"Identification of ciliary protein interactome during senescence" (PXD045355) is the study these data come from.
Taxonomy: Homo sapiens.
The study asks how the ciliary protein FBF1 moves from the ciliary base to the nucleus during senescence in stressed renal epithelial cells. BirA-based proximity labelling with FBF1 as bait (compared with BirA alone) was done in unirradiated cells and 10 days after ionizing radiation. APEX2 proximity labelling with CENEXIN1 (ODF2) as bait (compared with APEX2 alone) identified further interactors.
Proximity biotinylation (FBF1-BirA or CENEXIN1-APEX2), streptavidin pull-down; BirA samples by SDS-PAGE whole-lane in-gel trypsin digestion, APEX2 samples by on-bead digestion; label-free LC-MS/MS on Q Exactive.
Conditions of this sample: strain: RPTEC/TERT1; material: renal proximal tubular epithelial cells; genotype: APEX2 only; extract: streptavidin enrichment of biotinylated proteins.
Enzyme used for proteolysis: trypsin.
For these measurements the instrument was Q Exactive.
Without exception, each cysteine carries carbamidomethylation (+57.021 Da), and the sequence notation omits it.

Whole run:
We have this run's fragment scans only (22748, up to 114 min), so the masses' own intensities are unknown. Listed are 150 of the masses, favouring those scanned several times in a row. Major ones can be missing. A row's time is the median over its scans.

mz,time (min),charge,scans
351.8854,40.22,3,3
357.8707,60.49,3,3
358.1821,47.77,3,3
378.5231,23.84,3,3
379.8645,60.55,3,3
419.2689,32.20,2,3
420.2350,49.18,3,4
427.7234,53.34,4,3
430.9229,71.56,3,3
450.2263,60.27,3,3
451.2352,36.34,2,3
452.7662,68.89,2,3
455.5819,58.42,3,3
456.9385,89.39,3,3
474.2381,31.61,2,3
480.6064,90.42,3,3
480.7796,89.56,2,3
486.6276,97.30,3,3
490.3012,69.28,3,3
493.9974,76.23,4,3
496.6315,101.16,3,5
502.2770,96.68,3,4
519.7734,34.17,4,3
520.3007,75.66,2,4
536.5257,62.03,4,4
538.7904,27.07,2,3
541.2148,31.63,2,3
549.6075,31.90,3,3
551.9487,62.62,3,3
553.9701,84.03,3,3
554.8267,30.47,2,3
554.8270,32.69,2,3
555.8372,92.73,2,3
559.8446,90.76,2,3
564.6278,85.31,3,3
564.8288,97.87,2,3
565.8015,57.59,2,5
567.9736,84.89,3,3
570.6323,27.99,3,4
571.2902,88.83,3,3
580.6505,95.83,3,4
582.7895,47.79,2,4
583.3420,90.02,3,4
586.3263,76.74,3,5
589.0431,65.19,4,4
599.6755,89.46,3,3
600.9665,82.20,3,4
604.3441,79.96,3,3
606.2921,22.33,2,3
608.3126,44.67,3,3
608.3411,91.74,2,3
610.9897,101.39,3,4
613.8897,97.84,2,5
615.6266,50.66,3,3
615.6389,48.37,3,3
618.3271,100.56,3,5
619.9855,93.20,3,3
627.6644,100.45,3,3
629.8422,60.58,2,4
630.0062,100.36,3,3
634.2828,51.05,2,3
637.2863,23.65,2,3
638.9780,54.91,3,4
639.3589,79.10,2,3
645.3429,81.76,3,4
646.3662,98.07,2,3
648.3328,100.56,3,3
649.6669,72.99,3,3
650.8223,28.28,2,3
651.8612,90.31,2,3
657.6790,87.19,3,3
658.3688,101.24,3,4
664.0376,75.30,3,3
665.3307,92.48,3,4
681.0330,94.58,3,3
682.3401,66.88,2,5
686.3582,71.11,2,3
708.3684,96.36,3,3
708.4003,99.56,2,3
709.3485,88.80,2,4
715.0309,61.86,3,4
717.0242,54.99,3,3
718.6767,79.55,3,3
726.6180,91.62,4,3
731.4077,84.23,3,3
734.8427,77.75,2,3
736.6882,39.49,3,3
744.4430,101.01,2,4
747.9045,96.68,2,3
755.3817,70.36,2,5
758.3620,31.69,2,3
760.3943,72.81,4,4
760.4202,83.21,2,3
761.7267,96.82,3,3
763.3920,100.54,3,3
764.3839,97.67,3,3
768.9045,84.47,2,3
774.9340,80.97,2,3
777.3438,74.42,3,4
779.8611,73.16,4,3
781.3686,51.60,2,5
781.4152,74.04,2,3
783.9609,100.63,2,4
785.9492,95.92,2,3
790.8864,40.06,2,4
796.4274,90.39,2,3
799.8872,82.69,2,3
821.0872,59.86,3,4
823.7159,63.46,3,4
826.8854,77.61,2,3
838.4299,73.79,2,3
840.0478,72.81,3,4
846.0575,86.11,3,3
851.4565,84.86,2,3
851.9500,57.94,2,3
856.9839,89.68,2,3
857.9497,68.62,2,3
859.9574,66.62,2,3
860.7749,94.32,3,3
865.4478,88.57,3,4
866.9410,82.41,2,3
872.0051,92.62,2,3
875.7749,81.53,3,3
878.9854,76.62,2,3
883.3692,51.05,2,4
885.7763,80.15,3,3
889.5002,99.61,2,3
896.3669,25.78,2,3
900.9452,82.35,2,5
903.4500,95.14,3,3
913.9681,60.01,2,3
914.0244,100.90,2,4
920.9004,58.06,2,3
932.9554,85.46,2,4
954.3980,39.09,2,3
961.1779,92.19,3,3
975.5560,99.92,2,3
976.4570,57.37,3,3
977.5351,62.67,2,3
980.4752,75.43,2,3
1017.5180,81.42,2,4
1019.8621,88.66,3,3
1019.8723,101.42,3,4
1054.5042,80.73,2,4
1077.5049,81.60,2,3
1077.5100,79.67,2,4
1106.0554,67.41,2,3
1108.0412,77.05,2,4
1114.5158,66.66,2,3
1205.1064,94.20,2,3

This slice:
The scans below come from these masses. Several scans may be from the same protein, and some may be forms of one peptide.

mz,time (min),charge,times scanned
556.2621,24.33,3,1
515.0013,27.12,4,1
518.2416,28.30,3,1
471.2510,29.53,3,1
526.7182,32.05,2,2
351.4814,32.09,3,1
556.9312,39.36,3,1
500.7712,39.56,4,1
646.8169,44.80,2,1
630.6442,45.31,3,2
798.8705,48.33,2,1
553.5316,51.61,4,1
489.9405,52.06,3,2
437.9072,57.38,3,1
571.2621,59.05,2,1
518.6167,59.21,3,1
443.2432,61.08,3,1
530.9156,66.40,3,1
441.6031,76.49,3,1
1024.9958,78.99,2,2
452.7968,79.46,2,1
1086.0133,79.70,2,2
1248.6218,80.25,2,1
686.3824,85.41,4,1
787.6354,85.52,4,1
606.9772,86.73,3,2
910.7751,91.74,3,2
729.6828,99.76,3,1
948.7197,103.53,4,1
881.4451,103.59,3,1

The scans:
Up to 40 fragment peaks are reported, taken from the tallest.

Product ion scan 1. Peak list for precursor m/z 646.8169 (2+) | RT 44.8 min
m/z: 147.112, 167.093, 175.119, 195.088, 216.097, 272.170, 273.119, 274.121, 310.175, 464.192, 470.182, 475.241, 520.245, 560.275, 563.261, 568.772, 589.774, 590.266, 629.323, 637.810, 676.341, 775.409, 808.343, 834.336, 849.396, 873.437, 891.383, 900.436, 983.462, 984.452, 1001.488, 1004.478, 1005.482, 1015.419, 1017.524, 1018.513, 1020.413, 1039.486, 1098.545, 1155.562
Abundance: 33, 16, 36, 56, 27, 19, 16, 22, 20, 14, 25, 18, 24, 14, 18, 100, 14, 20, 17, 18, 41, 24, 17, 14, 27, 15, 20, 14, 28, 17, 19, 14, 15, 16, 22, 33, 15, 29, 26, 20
Fragment assignments: y1 147.11, y2 310.18, y5 629.32, y8 900.44, y9 1001.49, y10 1098.55, y11 1155.56, b2 195.09, b10 983.46, y9-NH3 984.45, a2 167.09, parent-H2O(2+) 637.81
ID: HGPTGVDTFAYK (0.99)
Protein: Puratrophin-1 (PLEKHG4, Q58EX7)

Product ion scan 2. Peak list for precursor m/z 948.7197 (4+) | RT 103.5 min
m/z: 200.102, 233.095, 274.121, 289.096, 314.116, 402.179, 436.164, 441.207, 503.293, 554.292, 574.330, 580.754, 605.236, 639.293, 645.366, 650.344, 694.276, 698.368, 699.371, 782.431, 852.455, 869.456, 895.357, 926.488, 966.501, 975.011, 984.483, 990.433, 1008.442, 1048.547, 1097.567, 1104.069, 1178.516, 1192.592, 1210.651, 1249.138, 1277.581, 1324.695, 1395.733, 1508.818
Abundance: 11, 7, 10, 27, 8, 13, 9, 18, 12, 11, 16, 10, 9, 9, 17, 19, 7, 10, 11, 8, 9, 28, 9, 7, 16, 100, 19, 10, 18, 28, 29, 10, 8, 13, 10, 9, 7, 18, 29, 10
Fragment assignments: y4 503.29, y5 574.33, y6 645.37, y7 782.43, y8 869.46, y9 984.48, y10 1097.57, y11 1210.65, y12 1324.70, y13 1395.73, y13(2+) 698.37, y14 1508.82, y17(2+) 926.49, y18(2+) 975.01, y18(3+) 650.34, y19(2+) 1048.55, y19(3+) 699.37, y21(2+) 1192.59, y22(2+) 1249.14, y26(3+) 966.50, b8 895.36, b9 1008.44, y20-NH3(2+) 1104.07, b3-H2O 314.12, b5-H2O 605.24, b9-H2O 990.43, b11-H2O 1178.52, b12-H2O 1277.58, a2 233.10, internal AQ 200.10, internal LC 274.12, internal CQ 289.10, internal LCQ 402.18, internal CQF 436.16, internal PSQQ 441.21, internal PSQQI 554.29
ID: EMAQYASNITSVLCQFPSQQIANILDSHAATLNR (0.99)
Protein: Acetyl-CoA carboxylase 1 (ACACA, Q13085)

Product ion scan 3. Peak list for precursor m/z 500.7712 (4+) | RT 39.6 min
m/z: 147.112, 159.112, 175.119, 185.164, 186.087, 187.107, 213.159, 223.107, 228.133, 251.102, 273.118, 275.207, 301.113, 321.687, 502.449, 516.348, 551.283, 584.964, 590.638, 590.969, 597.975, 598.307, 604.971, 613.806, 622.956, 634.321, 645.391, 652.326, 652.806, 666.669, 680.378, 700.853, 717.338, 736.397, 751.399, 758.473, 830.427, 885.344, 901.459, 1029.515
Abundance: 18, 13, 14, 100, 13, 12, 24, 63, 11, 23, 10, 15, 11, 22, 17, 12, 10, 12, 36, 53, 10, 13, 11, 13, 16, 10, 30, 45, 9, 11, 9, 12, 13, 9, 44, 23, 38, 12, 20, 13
Fragment assignments: y1 147.11, y2 275.21, y4 516.35, y5 645.39, y6 758.47, y11(2+) 680.38, y14(2+) 830.43, b2 213.16, a2 185.16, internal QGD 301.11
ID: LVQGDQDKTEQLEQLKK (0.99)
Protein: Calcium-binding and coiled-coil domain-containing protein 2 (CALCOCO2, Q13137)

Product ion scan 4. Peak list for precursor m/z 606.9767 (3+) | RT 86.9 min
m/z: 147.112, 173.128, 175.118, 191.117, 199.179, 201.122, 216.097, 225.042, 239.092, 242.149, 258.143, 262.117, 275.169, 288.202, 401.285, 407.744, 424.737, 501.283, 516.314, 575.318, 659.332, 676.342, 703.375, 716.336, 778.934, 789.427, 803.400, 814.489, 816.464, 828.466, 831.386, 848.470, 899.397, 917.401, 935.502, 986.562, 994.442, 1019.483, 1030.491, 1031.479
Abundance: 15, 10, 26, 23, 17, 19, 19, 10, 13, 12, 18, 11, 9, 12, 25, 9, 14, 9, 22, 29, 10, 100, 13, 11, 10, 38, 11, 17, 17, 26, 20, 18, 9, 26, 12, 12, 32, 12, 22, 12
Fragment assignments: y1 175.12, y2 288.20, y3 401.29, y4 516.31, y5 676.34, y6 789.43, b2 216.10, b6 716.34, b8 917.40, b9 1030.49, b8-H2O 899.40, internal VT-CO 173.13, internal VT 201.12
ID: SQVTHYSNLLCDLLR (0.99)
Protein: Breast cancer anti-estrogen resistance protein 1 (BCAR1, P56945)

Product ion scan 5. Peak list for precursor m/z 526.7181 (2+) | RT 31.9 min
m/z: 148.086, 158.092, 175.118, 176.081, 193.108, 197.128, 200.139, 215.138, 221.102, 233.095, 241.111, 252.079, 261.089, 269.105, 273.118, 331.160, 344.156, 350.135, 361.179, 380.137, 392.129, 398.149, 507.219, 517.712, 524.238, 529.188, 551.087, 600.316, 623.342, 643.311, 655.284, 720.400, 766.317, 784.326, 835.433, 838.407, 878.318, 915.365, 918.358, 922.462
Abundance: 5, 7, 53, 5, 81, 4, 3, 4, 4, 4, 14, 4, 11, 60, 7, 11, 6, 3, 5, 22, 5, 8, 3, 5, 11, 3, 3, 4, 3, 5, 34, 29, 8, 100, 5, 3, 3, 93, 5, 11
Fragment assignments: y1 175.12, y3 361.18, y5 655.28, y6 784.33, y7 915.37, b2 269.11, b3 398.15, b4 529.19, b7 878.32, y1-NH3 158.09, y2-NH3 273.12, y3-NH3 344.16, y4-NH3 507.22, y6-H2O 766.32, b3-H2O 380.14, a2 241.11, parent-H2O(2+) 517.71, internal ME-CO 233.10, internal ME 261.09, internal YAD 350.14, internal MEM 392.13
ID: HMEMYADR (0.99)
Protein: Acetyl-CoA carboxylase 1 (ACACA, Q13085)

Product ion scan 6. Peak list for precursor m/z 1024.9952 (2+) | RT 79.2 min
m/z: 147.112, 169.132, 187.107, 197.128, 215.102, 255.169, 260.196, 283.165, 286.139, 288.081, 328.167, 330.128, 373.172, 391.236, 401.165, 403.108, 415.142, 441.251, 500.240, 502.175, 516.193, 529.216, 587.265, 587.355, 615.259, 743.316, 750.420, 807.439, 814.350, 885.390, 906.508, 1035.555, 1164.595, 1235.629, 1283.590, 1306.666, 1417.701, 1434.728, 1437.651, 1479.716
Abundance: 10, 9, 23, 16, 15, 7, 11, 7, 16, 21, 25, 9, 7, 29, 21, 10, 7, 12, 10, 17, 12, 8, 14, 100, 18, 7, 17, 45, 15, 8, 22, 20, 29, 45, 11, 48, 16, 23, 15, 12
Fragment assignments: y1 147.11, y2 260.20, y3 391.24, y5 587.36, y6 750.42, y7 807.44, y8 906.51, y9 1035.56, y10 1164.60, y11 1235.63, y12 1306.67, y13 1434.73, b2 215.10, b3 330.13, b5 502.18, b6 615.26, b7 743.32, b8 814.35, b9 885.39, y13-NH3 1417.70, a2 187.11, a6 587.27, internal PV-CO 169.13, internal PV 197.13, internal DGL 286.14, internal DDG 288.08, internal PVM 328.17, internal DDGL 401.17, internal PVMI 441.25
ID: DVDDGLQAAEEVGYPVMIK (0.99)
Protein: Acetyl-CoA carboxylase 1 (ACACA, Q13085)

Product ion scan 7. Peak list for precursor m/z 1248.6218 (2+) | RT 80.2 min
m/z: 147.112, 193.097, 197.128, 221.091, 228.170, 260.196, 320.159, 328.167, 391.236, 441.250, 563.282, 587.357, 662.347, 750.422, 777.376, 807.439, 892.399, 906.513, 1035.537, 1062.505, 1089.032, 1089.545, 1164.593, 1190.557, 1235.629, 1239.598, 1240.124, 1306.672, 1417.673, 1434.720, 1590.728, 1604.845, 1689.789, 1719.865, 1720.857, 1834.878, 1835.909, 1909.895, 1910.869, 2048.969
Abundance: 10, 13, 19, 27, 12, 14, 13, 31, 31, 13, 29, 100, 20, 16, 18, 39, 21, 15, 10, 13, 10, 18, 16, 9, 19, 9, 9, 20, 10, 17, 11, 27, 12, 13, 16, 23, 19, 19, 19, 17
Compared with scan 6, this peptide measures about 447.25 Da heavier. The peaks in common include that scan's y6, y7, y8, y9, y10, y11, y12 and y13. Shifted by that mass: that scan's b2 to 662.35 (b6 here), b3 to 777.38 (b7 here), b6 to 1062.51 (b10 here), b7 to 1190.56 (b11 here).
Fragment assignments: y1 147.11, y2 260.20, y3 391.24, y5 587.36, y6 750.42, y7 807.44, y8 906.51, y9 1035.54, y10 1164.59, y11 1235.63, y12 1306.67, y13 1434.72, y15 1604.85, y16 1719.87, y17 1834.88, y19 2048.97, y20(2+) 1089.03, b2 221.09, b3 320.16, b5 563.28, b6 662.35, b7 777.38, b8 892.40, b10 1062.51, b11 1190.56, b15 1590.73, b16 1689.79, b18 1909.90, a2 193.10, parent-H2O(2+) 1239.60, internal PV 197.13, internal VK 228.17, internal PVM 328.17, internal PVMI 441.25, y16 M+1 1720.86
ID: GYVKDVDDGLQAAEEVGYPVMIK (0.99)
Protein: Acetyl-CoA carboxylase 1 (ACACA, Q13085)

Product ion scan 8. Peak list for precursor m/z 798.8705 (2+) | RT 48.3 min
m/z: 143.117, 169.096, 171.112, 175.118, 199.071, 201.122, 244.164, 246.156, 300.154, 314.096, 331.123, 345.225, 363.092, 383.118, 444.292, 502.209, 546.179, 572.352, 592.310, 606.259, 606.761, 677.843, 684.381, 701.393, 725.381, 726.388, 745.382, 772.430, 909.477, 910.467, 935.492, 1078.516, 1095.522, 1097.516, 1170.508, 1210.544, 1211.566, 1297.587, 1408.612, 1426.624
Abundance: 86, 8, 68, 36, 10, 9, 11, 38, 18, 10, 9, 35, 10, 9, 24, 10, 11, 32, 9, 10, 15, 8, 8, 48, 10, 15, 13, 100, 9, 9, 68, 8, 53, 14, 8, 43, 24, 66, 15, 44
Fragment assignments: y1 175.12, y2 246.16, y3 345.23, y4 444.29, y5 572.35, y6 701.39, y7 772.43, y8 935.49, y9 1095.52, y10 1210.54, y11 1297.59, y12 1426.62, b2 171.11, b3 300.15, b5 502.21, y12-H2O 1408.61, a2 143.12
ID: AVESDCYAEQVVAR (0.99)
Protein: Semaphorin-4C (SEMA4C, Q9C0C4)

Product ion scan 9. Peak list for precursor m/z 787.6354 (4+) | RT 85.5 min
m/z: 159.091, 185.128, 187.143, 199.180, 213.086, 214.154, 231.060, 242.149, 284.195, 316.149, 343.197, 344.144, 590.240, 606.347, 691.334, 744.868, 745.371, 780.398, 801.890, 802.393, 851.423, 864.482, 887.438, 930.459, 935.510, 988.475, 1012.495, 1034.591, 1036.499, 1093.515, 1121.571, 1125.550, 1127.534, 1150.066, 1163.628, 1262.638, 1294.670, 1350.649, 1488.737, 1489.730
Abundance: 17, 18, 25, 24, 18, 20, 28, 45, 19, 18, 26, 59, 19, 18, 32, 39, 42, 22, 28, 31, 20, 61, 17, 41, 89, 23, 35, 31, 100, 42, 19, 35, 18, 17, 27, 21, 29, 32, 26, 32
Fragment assignments: y8 1012.50, y10 1262.64, y12 1488.74, y12(2+) 744.87, y13(2+) 801.89, y14(2+) 851.42, y16(2+) 930.46, y18(2+) 1036.50, y18(3+) 691.33, y19(2+) 1093.52, y20(2+) 1150.07, b2 231.06, b3 344.14, y6-NH3 745.37, b5-H2O 590.24, a3 316.15, internal PD 213.09, internal LQ-CO 214.15, internal LQ 242.15, internal TLQ 343.20, y13(2+) M+1 802.39, y12 M+1 1489.73
ID: DDIYTLQINPDSAVNPEHLSYFHFVGR (0.90)
Protein: E3 ubiquitin-protein ligase SMURF2 (SMURF2, Q9HAU4)

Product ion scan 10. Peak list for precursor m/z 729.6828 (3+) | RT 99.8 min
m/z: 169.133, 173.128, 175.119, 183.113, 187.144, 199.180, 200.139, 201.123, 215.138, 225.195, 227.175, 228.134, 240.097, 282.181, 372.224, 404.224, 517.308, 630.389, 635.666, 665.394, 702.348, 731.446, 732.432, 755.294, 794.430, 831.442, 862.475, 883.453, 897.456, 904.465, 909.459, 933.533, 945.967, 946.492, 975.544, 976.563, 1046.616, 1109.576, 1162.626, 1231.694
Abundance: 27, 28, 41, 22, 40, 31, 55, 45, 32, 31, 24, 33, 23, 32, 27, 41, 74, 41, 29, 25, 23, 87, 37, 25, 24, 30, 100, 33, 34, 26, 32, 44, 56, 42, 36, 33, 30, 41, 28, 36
Fragment assignments: y1 175.12, y4 404.22, y5 517.31, y6 630.39, y7 731.45, y8 862.48, b6 755.29
ID: EM(+15.99)YSVEEAEQLMTLISAAR (0.90)
Protein: Protein O-GlcNAcase (OGA, O60502)

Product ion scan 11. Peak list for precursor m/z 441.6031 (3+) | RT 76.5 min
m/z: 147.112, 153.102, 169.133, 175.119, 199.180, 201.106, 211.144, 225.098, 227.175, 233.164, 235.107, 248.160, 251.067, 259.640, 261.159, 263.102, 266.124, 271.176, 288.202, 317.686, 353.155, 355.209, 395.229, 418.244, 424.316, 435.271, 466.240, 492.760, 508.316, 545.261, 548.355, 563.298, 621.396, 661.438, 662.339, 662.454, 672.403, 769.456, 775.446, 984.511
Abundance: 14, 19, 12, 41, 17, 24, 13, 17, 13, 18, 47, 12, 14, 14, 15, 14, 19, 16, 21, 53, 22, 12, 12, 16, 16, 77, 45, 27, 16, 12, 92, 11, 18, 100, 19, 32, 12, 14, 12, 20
Fragment assignments: y1 175.12, y2 288.20, y3 435.27, y4 548.36, y5 661.44, b4 466.24, b5 563.30, b7 775.45, y2-NH3 271.18, y3-NH3 418.24, internal LL-CO 199.18, internal SH 225.10, internal LL 227.18, internal LF-CO 233.16, internal LF 261.16, internal HQ 266.12, internal SHQ 353.16
ID: LSHQPVLLFLR (0.99)
Protein: Sorting nexin-24 (SNX24, Q9Y343)

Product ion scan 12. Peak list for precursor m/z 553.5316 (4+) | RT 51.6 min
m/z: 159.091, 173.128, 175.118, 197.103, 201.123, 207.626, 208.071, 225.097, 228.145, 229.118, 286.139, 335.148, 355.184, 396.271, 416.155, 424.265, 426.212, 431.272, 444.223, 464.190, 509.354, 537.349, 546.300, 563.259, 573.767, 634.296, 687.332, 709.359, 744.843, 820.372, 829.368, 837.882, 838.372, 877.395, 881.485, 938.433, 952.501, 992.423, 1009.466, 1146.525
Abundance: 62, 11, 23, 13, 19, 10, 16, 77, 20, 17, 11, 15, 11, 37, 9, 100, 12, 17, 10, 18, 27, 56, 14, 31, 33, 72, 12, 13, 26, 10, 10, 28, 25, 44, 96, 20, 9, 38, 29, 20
Fragment assignments: y1 175.12, y3 431.27, y4 546.30, y5 709.36, y5(2+) 355.18, y7 938.43, y8 1009.47, y9 1146.53, y9(2+) 573.77, y11(2+) 687.33, y12(2+) 744.84, y13(2+) 837.88, b2 228.15, b4 424.27, b5 537.35, b8 952.50, y3-NH3(2+) 207.63, y13-NH3(2+) 829.37, a4 396.27, a5 509.35, internal WDN 416.16, immonium W 159.09
ID: RAPVIWDNIHANDYDQKR (0.99)
Protein: Protein O-GlcNAcase (OGA, O60502)

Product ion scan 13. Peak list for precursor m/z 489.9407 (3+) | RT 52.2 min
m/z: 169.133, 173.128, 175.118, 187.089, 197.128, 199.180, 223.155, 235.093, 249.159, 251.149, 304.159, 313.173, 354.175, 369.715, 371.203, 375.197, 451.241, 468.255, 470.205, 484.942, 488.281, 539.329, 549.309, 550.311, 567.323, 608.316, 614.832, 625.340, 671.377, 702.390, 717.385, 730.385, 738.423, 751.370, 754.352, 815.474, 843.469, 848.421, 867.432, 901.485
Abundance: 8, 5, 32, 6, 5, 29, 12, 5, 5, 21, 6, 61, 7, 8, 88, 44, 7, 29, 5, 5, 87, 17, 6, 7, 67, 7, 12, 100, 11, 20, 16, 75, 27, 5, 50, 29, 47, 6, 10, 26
Fragment assignments: y1 175.12, y2 304.16, y3 375.20, y4 488.28, y5 625.34, y5(2+) 313.17, y6 738.42, y6(2+) 369.72, y7 901.49, y9(2+) 549.31, b3 371.20, b4 468.26, b5 567.32, b6 730.39, b7 843.47, y5-NH3 608.32, b3-NH3 354.18, a5 539.33, a6 702.39, a7 815.47, internal PV-CO 169.13, internal PV 197.13, internal IH-CO 223.16, internal IH 251.15
ID: RVDPVYIHLAER (0.99)
Protein: Acetyl-CoA carboxylase 1 (ACACA, Q13085)

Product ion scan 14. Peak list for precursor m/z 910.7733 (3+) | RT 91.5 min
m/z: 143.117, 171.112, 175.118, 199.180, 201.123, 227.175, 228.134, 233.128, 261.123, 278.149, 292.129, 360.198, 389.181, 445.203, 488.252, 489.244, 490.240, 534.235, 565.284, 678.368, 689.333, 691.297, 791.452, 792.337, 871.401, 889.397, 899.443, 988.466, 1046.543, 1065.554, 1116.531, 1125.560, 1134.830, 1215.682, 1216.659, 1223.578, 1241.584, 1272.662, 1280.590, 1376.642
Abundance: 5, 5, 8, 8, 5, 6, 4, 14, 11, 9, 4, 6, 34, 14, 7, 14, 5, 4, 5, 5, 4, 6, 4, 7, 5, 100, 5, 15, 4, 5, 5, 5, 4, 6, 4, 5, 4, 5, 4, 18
Fragment assignments: y1 175.12, y4 360.20, y5 489.24, y7 691.30, y9 889.40, y9(2+) 445.20, y10 988.47, y11 1116.53, y13 1376.64, b2 227.18, b11 1241.58, b11-H2O 1223.58, a2 199.18, internal GL-CO 143.12, internal GL 171.11, internal LS 201.12, internal QV 228.13, internal PY-CO 233.13, internal PY 261.12, internal YQ 292.13, internal PYQ 389.18, internal PYQV 488.25
ID: LLSYMGLDFNSLPYQVPTSDEGGAR (0.90)
Protein: Calcium-binding and coiled-coil domain-containing protein 2 (CALCOCO2, Q13137)

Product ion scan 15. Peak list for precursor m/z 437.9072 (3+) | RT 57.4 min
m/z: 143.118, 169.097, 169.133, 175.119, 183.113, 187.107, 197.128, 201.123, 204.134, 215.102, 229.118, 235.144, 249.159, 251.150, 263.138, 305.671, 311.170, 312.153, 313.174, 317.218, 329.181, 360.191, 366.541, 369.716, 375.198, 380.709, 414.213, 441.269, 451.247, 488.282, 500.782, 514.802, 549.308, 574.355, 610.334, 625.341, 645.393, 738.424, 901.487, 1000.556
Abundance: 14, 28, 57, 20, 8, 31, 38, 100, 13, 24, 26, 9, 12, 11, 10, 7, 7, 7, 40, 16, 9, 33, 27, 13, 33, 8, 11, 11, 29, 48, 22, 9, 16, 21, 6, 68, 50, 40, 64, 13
Relative to scan 13, this peptide measures about 156.10 Da lighter. Recurring here: that scan's y3, y4, y5, y5(2+), y6, y6(2+), y7 and y9(2+). Moved by the same mass: scan 13's b3 to 215.10 (b2 here), b4 to 312.15 (b3 here).
Fragment assignments: y1 175.12, y3 375.20, y4 488.28, y5 625.34, y5(2+) 313.17, y6 738.42, y6(2+) 369.72, y7 901.49, y7(2+) 451.25, y8 1000.56, y8(2+) 500.78, y9(2+) 549.31, y9(3+) 366.54, b2 215.10, b3 312.15, a2 187.11, internal PV-CO 169.13, internal PV 197.13, internal VY-CO 235.14, internal IH 251.15, internal VY 263.14, internal PVY 360.19, internal YIH 414.21, internal PVYIH 610.33
ID: VDPVYIHLAER (0.99)
Protein: Acetyl-CoA carboxylase 1 (ACACA, Q13085)

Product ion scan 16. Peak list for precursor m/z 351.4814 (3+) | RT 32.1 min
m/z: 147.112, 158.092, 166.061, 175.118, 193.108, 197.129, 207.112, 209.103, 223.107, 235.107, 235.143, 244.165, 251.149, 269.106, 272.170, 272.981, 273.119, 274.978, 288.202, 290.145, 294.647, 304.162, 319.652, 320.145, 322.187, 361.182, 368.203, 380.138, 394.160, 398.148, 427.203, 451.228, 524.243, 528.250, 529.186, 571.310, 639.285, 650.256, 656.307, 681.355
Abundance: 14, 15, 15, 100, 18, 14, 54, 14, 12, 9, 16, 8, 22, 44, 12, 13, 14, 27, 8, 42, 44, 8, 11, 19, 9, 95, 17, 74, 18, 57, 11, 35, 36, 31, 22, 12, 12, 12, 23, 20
The same neutral mass as scan 5, in a different charge state and at about the same time. Shared peaks include scan 5's b2, b3, b4, y1 and y3.
Fragment assignments: y1 175.12, y2 290.15, y3 361.18, y4 524.24, b2 269.11, b3 398.15, b4 529.19, y1-NH3 158.09, y2-NH3 273.12, b3-H2O 380.14, internal YA-CO 207.11, internal YA 235.11
ID: HMEMYADR (0.99)
Protein: Acetyl-CoA carboxylase 1 (ACACA, Q13085)

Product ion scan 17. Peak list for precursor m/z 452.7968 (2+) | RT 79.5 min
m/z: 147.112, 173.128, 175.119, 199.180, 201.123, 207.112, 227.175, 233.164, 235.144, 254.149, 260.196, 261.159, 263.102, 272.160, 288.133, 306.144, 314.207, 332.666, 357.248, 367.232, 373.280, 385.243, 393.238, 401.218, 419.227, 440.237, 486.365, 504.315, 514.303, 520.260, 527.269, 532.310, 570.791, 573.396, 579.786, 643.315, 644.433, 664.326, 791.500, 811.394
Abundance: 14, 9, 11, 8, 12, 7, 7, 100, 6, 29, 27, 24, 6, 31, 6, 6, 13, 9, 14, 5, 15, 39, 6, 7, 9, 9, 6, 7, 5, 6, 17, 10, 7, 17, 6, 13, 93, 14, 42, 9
Fragment assignments: y1 147.11, y2 260.20, y3 373.28, y4 486.37, y5 573.40, y6 644.43, y7 791.50, b2 261.16, b4 419.23, b5 532.31, y6-NH3(2+) 314.21, b4-H2O 401.22, b5-H2O 514.30, a2 233.16, a5 504.32, internal SL-CO 173.13, internal LL-CO 199.18, internal SL 201.12, internal LL 227.18, internal ASL-H2O 254.15, internal ASL 272.16, internal FAS-H2O 288.13, internal FAS 306.14, internal ASLL 385.24
ID: LFASLLIK (0.98)
Protein: Brefeldin A-inhibited guanine nucleotide-exchange protein 2 (ARFGEF2, Q9Y6D5) (or a close relative)
Likely co-fragmented peptide: VYADGIFDLFHSGHAR (4+, m/z 451.98): y1 175.12, y4 440.24, y5 527.27, y6 664.33, y7 811.39

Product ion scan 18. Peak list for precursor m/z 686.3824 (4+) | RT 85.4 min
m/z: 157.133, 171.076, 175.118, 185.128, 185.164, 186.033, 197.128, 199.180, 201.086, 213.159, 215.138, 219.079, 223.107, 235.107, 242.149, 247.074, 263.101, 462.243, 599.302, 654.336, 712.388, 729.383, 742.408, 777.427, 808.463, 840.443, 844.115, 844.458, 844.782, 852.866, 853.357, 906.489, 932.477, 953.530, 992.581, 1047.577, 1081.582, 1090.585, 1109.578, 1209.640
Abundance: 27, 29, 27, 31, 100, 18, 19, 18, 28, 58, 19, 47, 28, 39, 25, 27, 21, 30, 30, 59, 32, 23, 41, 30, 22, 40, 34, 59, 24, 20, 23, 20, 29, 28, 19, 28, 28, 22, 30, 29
Fragment assignments: y1 175.12, y3 462.24, y4 599.30, y5 712.39, y6 840.44, y7 953.53, y8 1081.58, y9 1209.64, y19(3+) 777.43, y21(3+) 844.12, b2 213.16, a2 185.16
ID: VLAELEQERPGVVLQQLQLHWTR (0.90)
Protein: Puratrophin-1 (PLEKHG4, Q58EX7)

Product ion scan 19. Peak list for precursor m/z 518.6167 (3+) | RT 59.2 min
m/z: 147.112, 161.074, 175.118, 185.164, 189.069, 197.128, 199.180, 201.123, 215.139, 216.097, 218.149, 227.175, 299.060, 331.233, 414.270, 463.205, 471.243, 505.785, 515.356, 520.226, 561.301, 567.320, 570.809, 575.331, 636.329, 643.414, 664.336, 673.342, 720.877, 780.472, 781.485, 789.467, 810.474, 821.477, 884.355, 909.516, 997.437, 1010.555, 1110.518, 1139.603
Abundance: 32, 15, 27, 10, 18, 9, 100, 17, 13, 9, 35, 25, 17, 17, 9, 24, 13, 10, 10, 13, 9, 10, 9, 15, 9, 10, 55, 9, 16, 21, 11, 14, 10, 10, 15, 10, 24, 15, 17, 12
Fragment assignments: y1 147.11, y2 218.15, y3 331.23, y5 515.36, y6 643.41, y7 780.47, y8 909.52, y9 1010.56, y9(2+) 505.79, y10 1139.60, y12(2+) 664.34, y13(2+) 720.88, b2 227.18, b10 1110.52, y2-NH3 201.12, y10-H2O(2+) 561.30, a2 199.18, internal GM-CO 161.07, internal GM 189.07
ID: LLGMETEHQALLAK (0.99)
Protein: Tuftelin (TUFT1, Q9NNX1)

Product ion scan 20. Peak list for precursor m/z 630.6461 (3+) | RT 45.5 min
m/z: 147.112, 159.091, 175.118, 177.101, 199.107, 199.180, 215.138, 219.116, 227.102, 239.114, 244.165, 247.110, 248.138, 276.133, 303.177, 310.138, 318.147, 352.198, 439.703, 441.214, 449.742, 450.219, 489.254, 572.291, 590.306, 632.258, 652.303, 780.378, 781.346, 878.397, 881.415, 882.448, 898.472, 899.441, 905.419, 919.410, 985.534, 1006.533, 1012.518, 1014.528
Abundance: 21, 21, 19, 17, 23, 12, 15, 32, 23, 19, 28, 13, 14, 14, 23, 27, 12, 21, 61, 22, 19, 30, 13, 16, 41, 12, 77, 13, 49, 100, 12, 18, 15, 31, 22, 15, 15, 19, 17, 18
Fragment assignments: y1 175.12, y2 303.18, y5 652.30, y6 781.35, y7 878.40, y7(2+) 439.70, b2 239.11, b3 352.20, b4 489.25, b5 590.31, b8 899.44, b8(2+) 450.22, b9 1012.52, b5-H2O 572.29, b8-H2O(2+) 441.21, internal TP 199.11, internal PE 227.10, internal PPD 310.14
ID: THLHTPPDLPEGYEQR (0.90)
Protein: E3 ubiquitin-protein ligase SMURF2 (SMURF2, Q9HAU4)

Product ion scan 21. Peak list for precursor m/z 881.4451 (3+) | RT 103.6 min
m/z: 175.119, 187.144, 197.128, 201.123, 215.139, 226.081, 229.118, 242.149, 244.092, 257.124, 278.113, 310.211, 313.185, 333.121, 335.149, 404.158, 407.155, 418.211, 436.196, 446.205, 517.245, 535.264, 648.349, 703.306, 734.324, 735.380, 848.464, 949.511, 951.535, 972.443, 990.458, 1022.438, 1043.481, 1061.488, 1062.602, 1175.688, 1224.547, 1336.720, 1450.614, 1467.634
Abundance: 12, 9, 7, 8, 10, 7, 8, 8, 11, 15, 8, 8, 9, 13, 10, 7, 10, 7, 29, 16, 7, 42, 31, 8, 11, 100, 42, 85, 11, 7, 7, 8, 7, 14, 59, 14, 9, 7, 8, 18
Fragment assignments: y1 175.12, y2 335.15, y3 436.20, y4 535.26, y5 648.35, y6 735.38, y7 848.46, y8 949.51, y9 1062.60, y10 1175.69, b4 333.12, b5 446.21, b6 517.25, b8 703.31, b11 990.46, b12 1061.49, b13 1224.55, b15 1467.63, b11-H2O 972.44, b12-H2O 1043.48, b15-NH3 1450.61, a5 418.21, internal IT-CO 187.14, internal IT-H2O 197.13, internal SL 201.12, internal IT 215.14, internal NE-H2O 226.08, internal IAG 242.15, internal NE 244.09, internal YN 278.11, internal YNE 407.16
ID: GSGMIAGESSLAYNEIITISLVTCR (0.99)
Protein: Acetyl-CoA carboxylase 1 (ACACA, Q13085)

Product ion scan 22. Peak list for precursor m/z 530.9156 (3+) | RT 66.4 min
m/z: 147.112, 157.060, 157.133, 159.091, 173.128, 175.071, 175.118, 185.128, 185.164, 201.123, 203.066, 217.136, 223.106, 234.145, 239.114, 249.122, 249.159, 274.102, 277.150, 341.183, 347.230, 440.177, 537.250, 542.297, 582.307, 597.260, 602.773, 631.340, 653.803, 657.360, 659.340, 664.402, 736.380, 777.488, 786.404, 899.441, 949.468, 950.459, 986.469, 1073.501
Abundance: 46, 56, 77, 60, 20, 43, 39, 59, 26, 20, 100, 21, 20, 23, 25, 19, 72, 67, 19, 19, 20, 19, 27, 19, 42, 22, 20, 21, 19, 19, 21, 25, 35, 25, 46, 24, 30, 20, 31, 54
Fragment assignments: y1 147.11, y4 542.30, y6 736.38, y7 899.44, y8 986.47, y9 1073.50, y9(2+) 537.25, y10(2+) 602.77, b2 203.07, b3 274.10, y2-NH3 277.15, a2 175.07
ID: SDALMSSYGHTFFK (0.99)
Protein: Puratrophin-1 (PLEKHG4, Q58EX7)

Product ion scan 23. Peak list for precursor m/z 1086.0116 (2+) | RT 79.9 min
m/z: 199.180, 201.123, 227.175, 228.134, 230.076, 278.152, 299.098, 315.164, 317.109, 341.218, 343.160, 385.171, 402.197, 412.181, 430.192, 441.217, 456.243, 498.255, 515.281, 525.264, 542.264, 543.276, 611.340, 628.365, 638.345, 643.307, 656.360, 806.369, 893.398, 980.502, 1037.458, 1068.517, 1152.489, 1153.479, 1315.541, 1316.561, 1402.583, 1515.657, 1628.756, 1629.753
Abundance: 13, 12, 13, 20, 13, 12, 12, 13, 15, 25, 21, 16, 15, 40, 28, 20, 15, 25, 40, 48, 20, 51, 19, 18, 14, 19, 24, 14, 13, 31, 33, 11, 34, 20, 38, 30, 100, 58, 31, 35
Fragment assignments: y2 278.15, y3 441.22, y4 542.26, y5 643.31, y6 806.37, y7 893.40, y9 1037.46, y10 1152.49, y11 1315.54, y12 1402.58, y13 1515.66, y14 1628.76, b2 201.12, b5 430.19, b6 543.28, b7 656.36, b16 1629.75, b5-H2O 412.18, b6-H2O 525.26, b7-H2O 638.35, a5 402.20, a6 515.28, a7 628.37, internal LL-CO 199.18, internal LL 227.18, internal GGL 228.13, internal DGG 230.08, internal SDGG 317.11, internal GGLL 341.22, internal DGGL 343.16
ID: LSDGGLLLSYDGSSYTTYMK (0.99)
Protein: Acetyl-CoA carboxylase 1 (ACACA, Q13085)

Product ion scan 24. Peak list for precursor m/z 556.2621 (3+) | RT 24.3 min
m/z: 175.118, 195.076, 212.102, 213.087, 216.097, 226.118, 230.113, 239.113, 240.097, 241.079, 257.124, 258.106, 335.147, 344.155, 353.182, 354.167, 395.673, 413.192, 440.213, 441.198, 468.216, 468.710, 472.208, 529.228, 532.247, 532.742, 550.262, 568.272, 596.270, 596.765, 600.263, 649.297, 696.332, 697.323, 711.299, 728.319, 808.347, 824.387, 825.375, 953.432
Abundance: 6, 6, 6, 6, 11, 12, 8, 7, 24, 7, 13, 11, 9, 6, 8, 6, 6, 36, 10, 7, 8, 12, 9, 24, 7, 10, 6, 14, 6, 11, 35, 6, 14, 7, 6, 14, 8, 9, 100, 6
Fragment assignments: y1 175.12, y2 335.15, y3 472.21, y4 529.23, y5 600.26, y6 728.32, y7 825.38, y7(2+) 413.19, y8 953.43, b2 258.11, y6-NH3 711.30, y7-NH3 808.35, y8-NH3(2+) 468.71, y9-NH3(2+) 532.74, y10-NH3(2+) 596.77, b2-H2O 240.10, b2-NH3 241.08, b3-H2O 353.18, b3-NH3 354.17, b4-H2O 440.21, b4-NH3 441.20, b5-H2O 568.27, b6-H2O 696.33, b6-NH3 697.32, b7-H2O 824.39, a2 230.11, parent-H2O(3+) 550.26, internal SQ 216.10, internal QP 226.12, internal QQ 257.12, internal SQQ 344.16
ID: QELSQQQPQAGHCR (0.99)
Protein: E3 ubiquitin-protein ligase SMURF2 (SMURF2, Q9HAU4)

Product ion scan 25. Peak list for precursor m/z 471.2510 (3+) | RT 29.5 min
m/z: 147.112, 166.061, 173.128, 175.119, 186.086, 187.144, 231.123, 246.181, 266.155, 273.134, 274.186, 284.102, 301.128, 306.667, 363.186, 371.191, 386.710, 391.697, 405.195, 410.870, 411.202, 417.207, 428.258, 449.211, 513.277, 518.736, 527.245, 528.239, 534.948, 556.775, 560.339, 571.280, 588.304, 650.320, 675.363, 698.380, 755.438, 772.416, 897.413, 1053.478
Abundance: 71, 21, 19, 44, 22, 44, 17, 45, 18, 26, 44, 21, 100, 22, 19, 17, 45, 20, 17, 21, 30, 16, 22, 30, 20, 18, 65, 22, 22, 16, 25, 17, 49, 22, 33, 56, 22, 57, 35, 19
Fragment assignments: y1 147.11, y2 246.18, y5 560.34, y6 675.36, y7 772.42, y7(2+) 386.71, b9 1053.48, b9(2+) 527.25, b9-NH3(2+) 518.74
ID: LKHCTPDSNIVK (0.99)
Protein: E3 ubiquitin-protein ligase SMURF2 (SMURF2, Q9HAU4)

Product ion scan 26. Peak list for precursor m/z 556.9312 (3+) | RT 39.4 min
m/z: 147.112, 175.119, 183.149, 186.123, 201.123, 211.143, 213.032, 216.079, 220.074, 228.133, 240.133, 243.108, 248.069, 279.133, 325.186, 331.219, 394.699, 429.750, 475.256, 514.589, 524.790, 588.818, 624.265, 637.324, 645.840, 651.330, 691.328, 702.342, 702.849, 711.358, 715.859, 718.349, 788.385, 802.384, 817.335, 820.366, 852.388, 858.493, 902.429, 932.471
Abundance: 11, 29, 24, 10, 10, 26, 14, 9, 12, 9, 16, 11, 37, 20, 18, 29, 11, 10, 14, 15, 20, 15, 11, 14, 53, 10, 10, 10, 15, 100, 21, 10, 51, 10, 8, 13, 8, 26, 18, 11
Fragment assignments: y1 175.12, y2 331.22, y8(2+) 475.26, y9(2+) 524.79, y10(2+) 588.82, y11(2+) 645.84, y12(2+) 711.36, b2 248.07, y6-NH3 718.35, y8-NH3 932.47, y11-NH3(2+) 637.32, y12-NH3(2+) 702.85, a2 220.07, internal VT 201.12, internal QV 228.13, internal NQ 243.11
ID: SCMNQVTISTTDRR (0.99)
Protein: Serine/threonine-protein kinase Chk1 (CHEK1, O14757)

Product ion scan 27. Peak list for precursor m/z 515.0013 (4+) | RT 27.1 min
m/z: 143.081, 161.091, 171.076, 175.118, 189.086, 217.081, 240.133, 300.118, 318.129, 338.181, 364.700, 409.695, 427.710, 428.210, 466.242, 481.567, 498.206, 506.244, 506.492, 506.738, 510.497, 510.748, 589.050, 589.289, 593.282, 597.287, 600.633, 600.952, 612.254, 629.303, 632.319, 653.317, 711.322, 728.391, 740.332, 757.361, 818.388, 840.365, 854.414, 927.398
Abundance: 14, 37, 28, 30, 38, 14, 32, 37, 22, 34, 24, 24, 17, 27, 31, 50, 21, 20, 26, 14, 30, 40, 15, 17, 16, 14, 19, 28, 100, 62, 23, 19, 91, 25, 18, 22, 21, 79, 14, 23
Fragment assignments: y1 175.12, y2 338.18, y3 466.24, y4 629.30, y5 757.36, y6 854.41, y6(2+) 427.71, y10(2+) 653.32, y11(3+) 481.57, y5-NH3 740.33, b2-H2O 240.13, b5-H2O 597.29, b10-H2O(2+) 593.28, parent-H2O(4+) 510.50, parent-NH3(4+) 510.75
ID: EKLEDHKEHGPQYQYR (0.99)
Protein: Signal-induced proliferation-associated 1-like protein 3 (SIPA1L3, O60292)

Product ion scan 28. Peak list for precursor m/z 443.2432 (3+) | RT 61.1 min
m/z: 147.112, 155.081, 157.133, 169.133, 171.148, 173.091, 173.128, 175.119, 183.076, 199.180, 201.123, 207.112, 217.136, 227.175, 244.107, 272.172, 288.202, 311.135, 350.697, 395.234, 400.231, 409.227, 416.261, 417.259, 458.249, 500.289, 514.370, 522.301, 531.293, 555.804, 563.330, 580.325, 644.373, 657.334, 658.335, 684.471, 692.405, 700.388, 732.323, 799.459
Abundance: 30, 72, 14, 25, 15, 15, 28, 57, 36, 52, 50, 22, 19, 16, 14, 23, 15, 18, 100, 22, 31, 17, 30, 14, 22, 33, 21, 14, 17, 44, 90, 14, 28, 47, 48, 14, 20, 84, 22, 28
Fragment assignments: y1 175.12, y2 288.20, y3 416.26, y4 563.33, y5 700.39, y5(2+) 350.70, y6 799.46, y6(2+) 400.23, y8(2+) 500.29, y9-NH3(2+) 555.80, b2-H2O 183.08, b3-H2O 311.14, a2 173.09, internal SL-CO 173.13, internal SL 201.12
ID: EAQSLVHFQLR (0.99)
Protein: Puratrophin-1 (PLEKHG4, Q58EX7)

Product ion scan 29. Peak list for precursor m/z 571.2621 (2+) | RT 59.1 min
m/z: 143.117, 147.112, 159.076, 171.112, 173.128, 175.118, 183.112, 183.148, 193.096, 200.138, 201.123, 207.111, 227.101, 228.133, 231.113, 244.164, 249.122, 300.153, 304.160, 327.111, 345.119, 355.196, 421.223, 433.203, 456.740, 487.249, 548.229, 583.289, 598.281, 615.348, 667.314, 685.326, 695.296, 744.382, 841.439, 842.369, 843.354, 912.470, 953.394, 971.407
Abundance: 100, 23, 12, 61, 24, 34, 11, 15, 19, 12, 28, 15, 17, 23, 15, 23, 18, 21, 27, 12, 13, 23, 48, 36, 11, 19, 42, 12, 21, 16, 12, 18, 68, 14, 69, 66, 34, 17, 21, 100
Fragment assignments: y1 175.12, y2 304.16, y3 433.20, y4 548.23, y5 695.30, y6 842.37, y7 971.41, b2 171.11, b3 300.15, y7-H2O 953.39, a2 143.12
ID: AVEFFDEER (0.99)
Protein: E3 ubiquitin-protein ligase SMURF2 (SMURF2, Q9HAU4)
Likely co-fragmented peptide: CPSILGGLAPEKDQPK (3+, m/z 570.63): y1 147.11, y2 244.16, b3 345.12, y4 487.25, y5 615.35, b7 685.33, y6 744.38, y7 841.44, y8 912.47

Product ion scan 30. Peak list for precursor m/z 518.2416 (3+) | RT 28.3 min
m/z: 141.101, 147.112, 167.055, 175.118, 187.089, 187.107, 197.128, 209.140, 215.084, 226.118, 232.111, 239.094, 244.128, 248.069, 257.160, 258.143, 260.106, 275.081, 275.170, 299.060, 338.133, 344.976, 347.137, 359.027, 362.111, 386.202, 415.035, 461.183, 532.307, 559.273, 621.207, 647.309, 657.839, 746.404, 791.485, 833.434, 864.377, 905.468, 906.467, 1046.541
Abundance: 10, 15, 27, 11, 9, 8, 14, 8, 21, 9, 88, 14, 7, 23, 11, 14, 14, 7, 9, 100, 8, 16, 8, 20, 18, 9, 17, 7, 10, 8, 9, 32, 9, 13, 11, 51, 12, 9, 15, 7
Fragment assignments: y1 147.11, y2 275.17, y4 532.31, y6 746.40, y7 833.43, y9 1046.54, y11(2+) 647.31, b2 260.11, b3 347.14, b5 621.21, y2-H2O 257.16, y2-NH3 258.14, y3-H2O 386.20, a2 232.11, internal SCN 362.11, internal VSCN 461.18
ID: CVSCNVSVDKEQK (0.99)
Protein: Protein Mis18-alpha (MIS18A, Q9NYP9)

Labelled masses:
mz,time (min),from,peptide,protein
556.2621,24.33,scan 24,QELSQQQPQAGHCR,SMURF2
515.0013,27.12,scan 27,EKLEDHKEHGPQYQYR,SIPA1L3
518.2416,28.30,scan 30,CVSCNVSVDKEQK,MIS18A
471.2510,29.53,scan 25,LKHCTPDSNIVK,SMURF2
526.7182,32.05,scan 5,HMEMYADR,ACACA
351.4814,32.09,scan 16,HMEMYADR,ACACA
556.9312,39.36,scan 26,SCMNQVTISTTDRR,CHEK1
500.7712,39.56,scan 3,LVQGDQDKTEQLEQLKK,CALCOCO2
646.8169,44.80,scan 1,HGPTGVDTFAYK,PLEKHG4
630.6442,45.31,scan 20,THLHTPPDLPEGYEQR,SMURF2
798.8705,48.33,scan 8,AVESDCYAEQVVAR,SEMA4C
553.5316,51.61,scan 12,RAPVIWDNIHANDYDQKR,OGA
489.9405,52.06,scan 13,RVDPVYIHLAER,ACACA
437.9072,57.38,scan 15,VDPVYIHLAER,ACACA
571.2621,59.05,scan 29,AVEFFDEER,SMURF2
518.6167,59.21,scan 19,LLGMETEHQALLAK,TUFT1
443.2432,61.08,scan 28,EAQSLVHFQLR,PLEKHG4
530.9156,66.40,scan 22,SDALMSSYGHTFFK,PLEKHG4
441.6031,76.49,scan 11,LSHQPVLLFLR,SNX24
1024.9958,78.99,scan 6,DVDDGLQAAEEVGYPVMIK,ACACA
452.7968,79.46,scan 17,LFASLLIK,ARFGEF2 (or a close relative)
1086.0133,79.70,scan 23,LSDGGLLLSYDGSSYTTYMK,ACACA
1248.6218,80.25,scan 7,GYVKDVDDGLQAAEEVGYPVMIK,ACACA
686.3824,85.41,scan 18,VLAELEQERPGVVLQQLQLHWTR,PLEKHG4
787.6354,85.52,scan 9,DDIYTLQINPDSAVNPEHLSYFHFVGR,SMURF2
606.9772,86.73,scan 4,SQVTHYSNLLCDLLR,BCAR1
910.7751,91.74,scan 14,LLSYMGLDFNSLPYQVPTSDEGGAR,CALCOCO2
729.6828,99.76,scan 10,EM(+15.99)YSVEEAEQLMTLISAAR,OGA
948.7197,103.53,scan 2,EMAQYASNITSVLCQFPSQQIANILDSHAATLNR,ACACA
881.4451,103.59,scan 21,GSGMIAGESSLAYNEIITISLVTCR,ACACA

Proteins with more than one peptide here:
- Scans 1, 18, 22 and 28: 4 peptides of Puratrophin-1 (PLEKHG4, Q58EX7). These scans cover residues 575-597, 831-844, 893-903 and 960-971 of its 1191 residues.
- Scans 2, 5, 6, 7, 13, 15, 16, 21 and 23: 8 peptides of Acetyl-CoA carboxylase 1 (ACACA, Q13085). These scans cover residues 289-311, 709-728, 921-954, 1799-1823, 2104-2111 and 2139-2150 of its 2346 residues.
- Scans 3 and 14: 2 peptides of Calcium-binding and coiled-coil domain-containing protein 2 (CALCOCO2, Q13137). These scans cover residues 247-263 and 345-369 of its 446 residues.
- Scans 9, 20, 24, 25 and 29: 5 peptides of E3 ubiquitin-protein ligase SMURF2 (SMURF2, Q9HAU4). These scans cover residues 245-260, 381-394, 462-488, 643-654 and 659-667 of its 748 residues.
- Scans 10 and 12: 2 peptides of Protein O-GlcNAcase (OGA, O60502). These scans cover residues 109-127 and 273-290 of its 916 residues.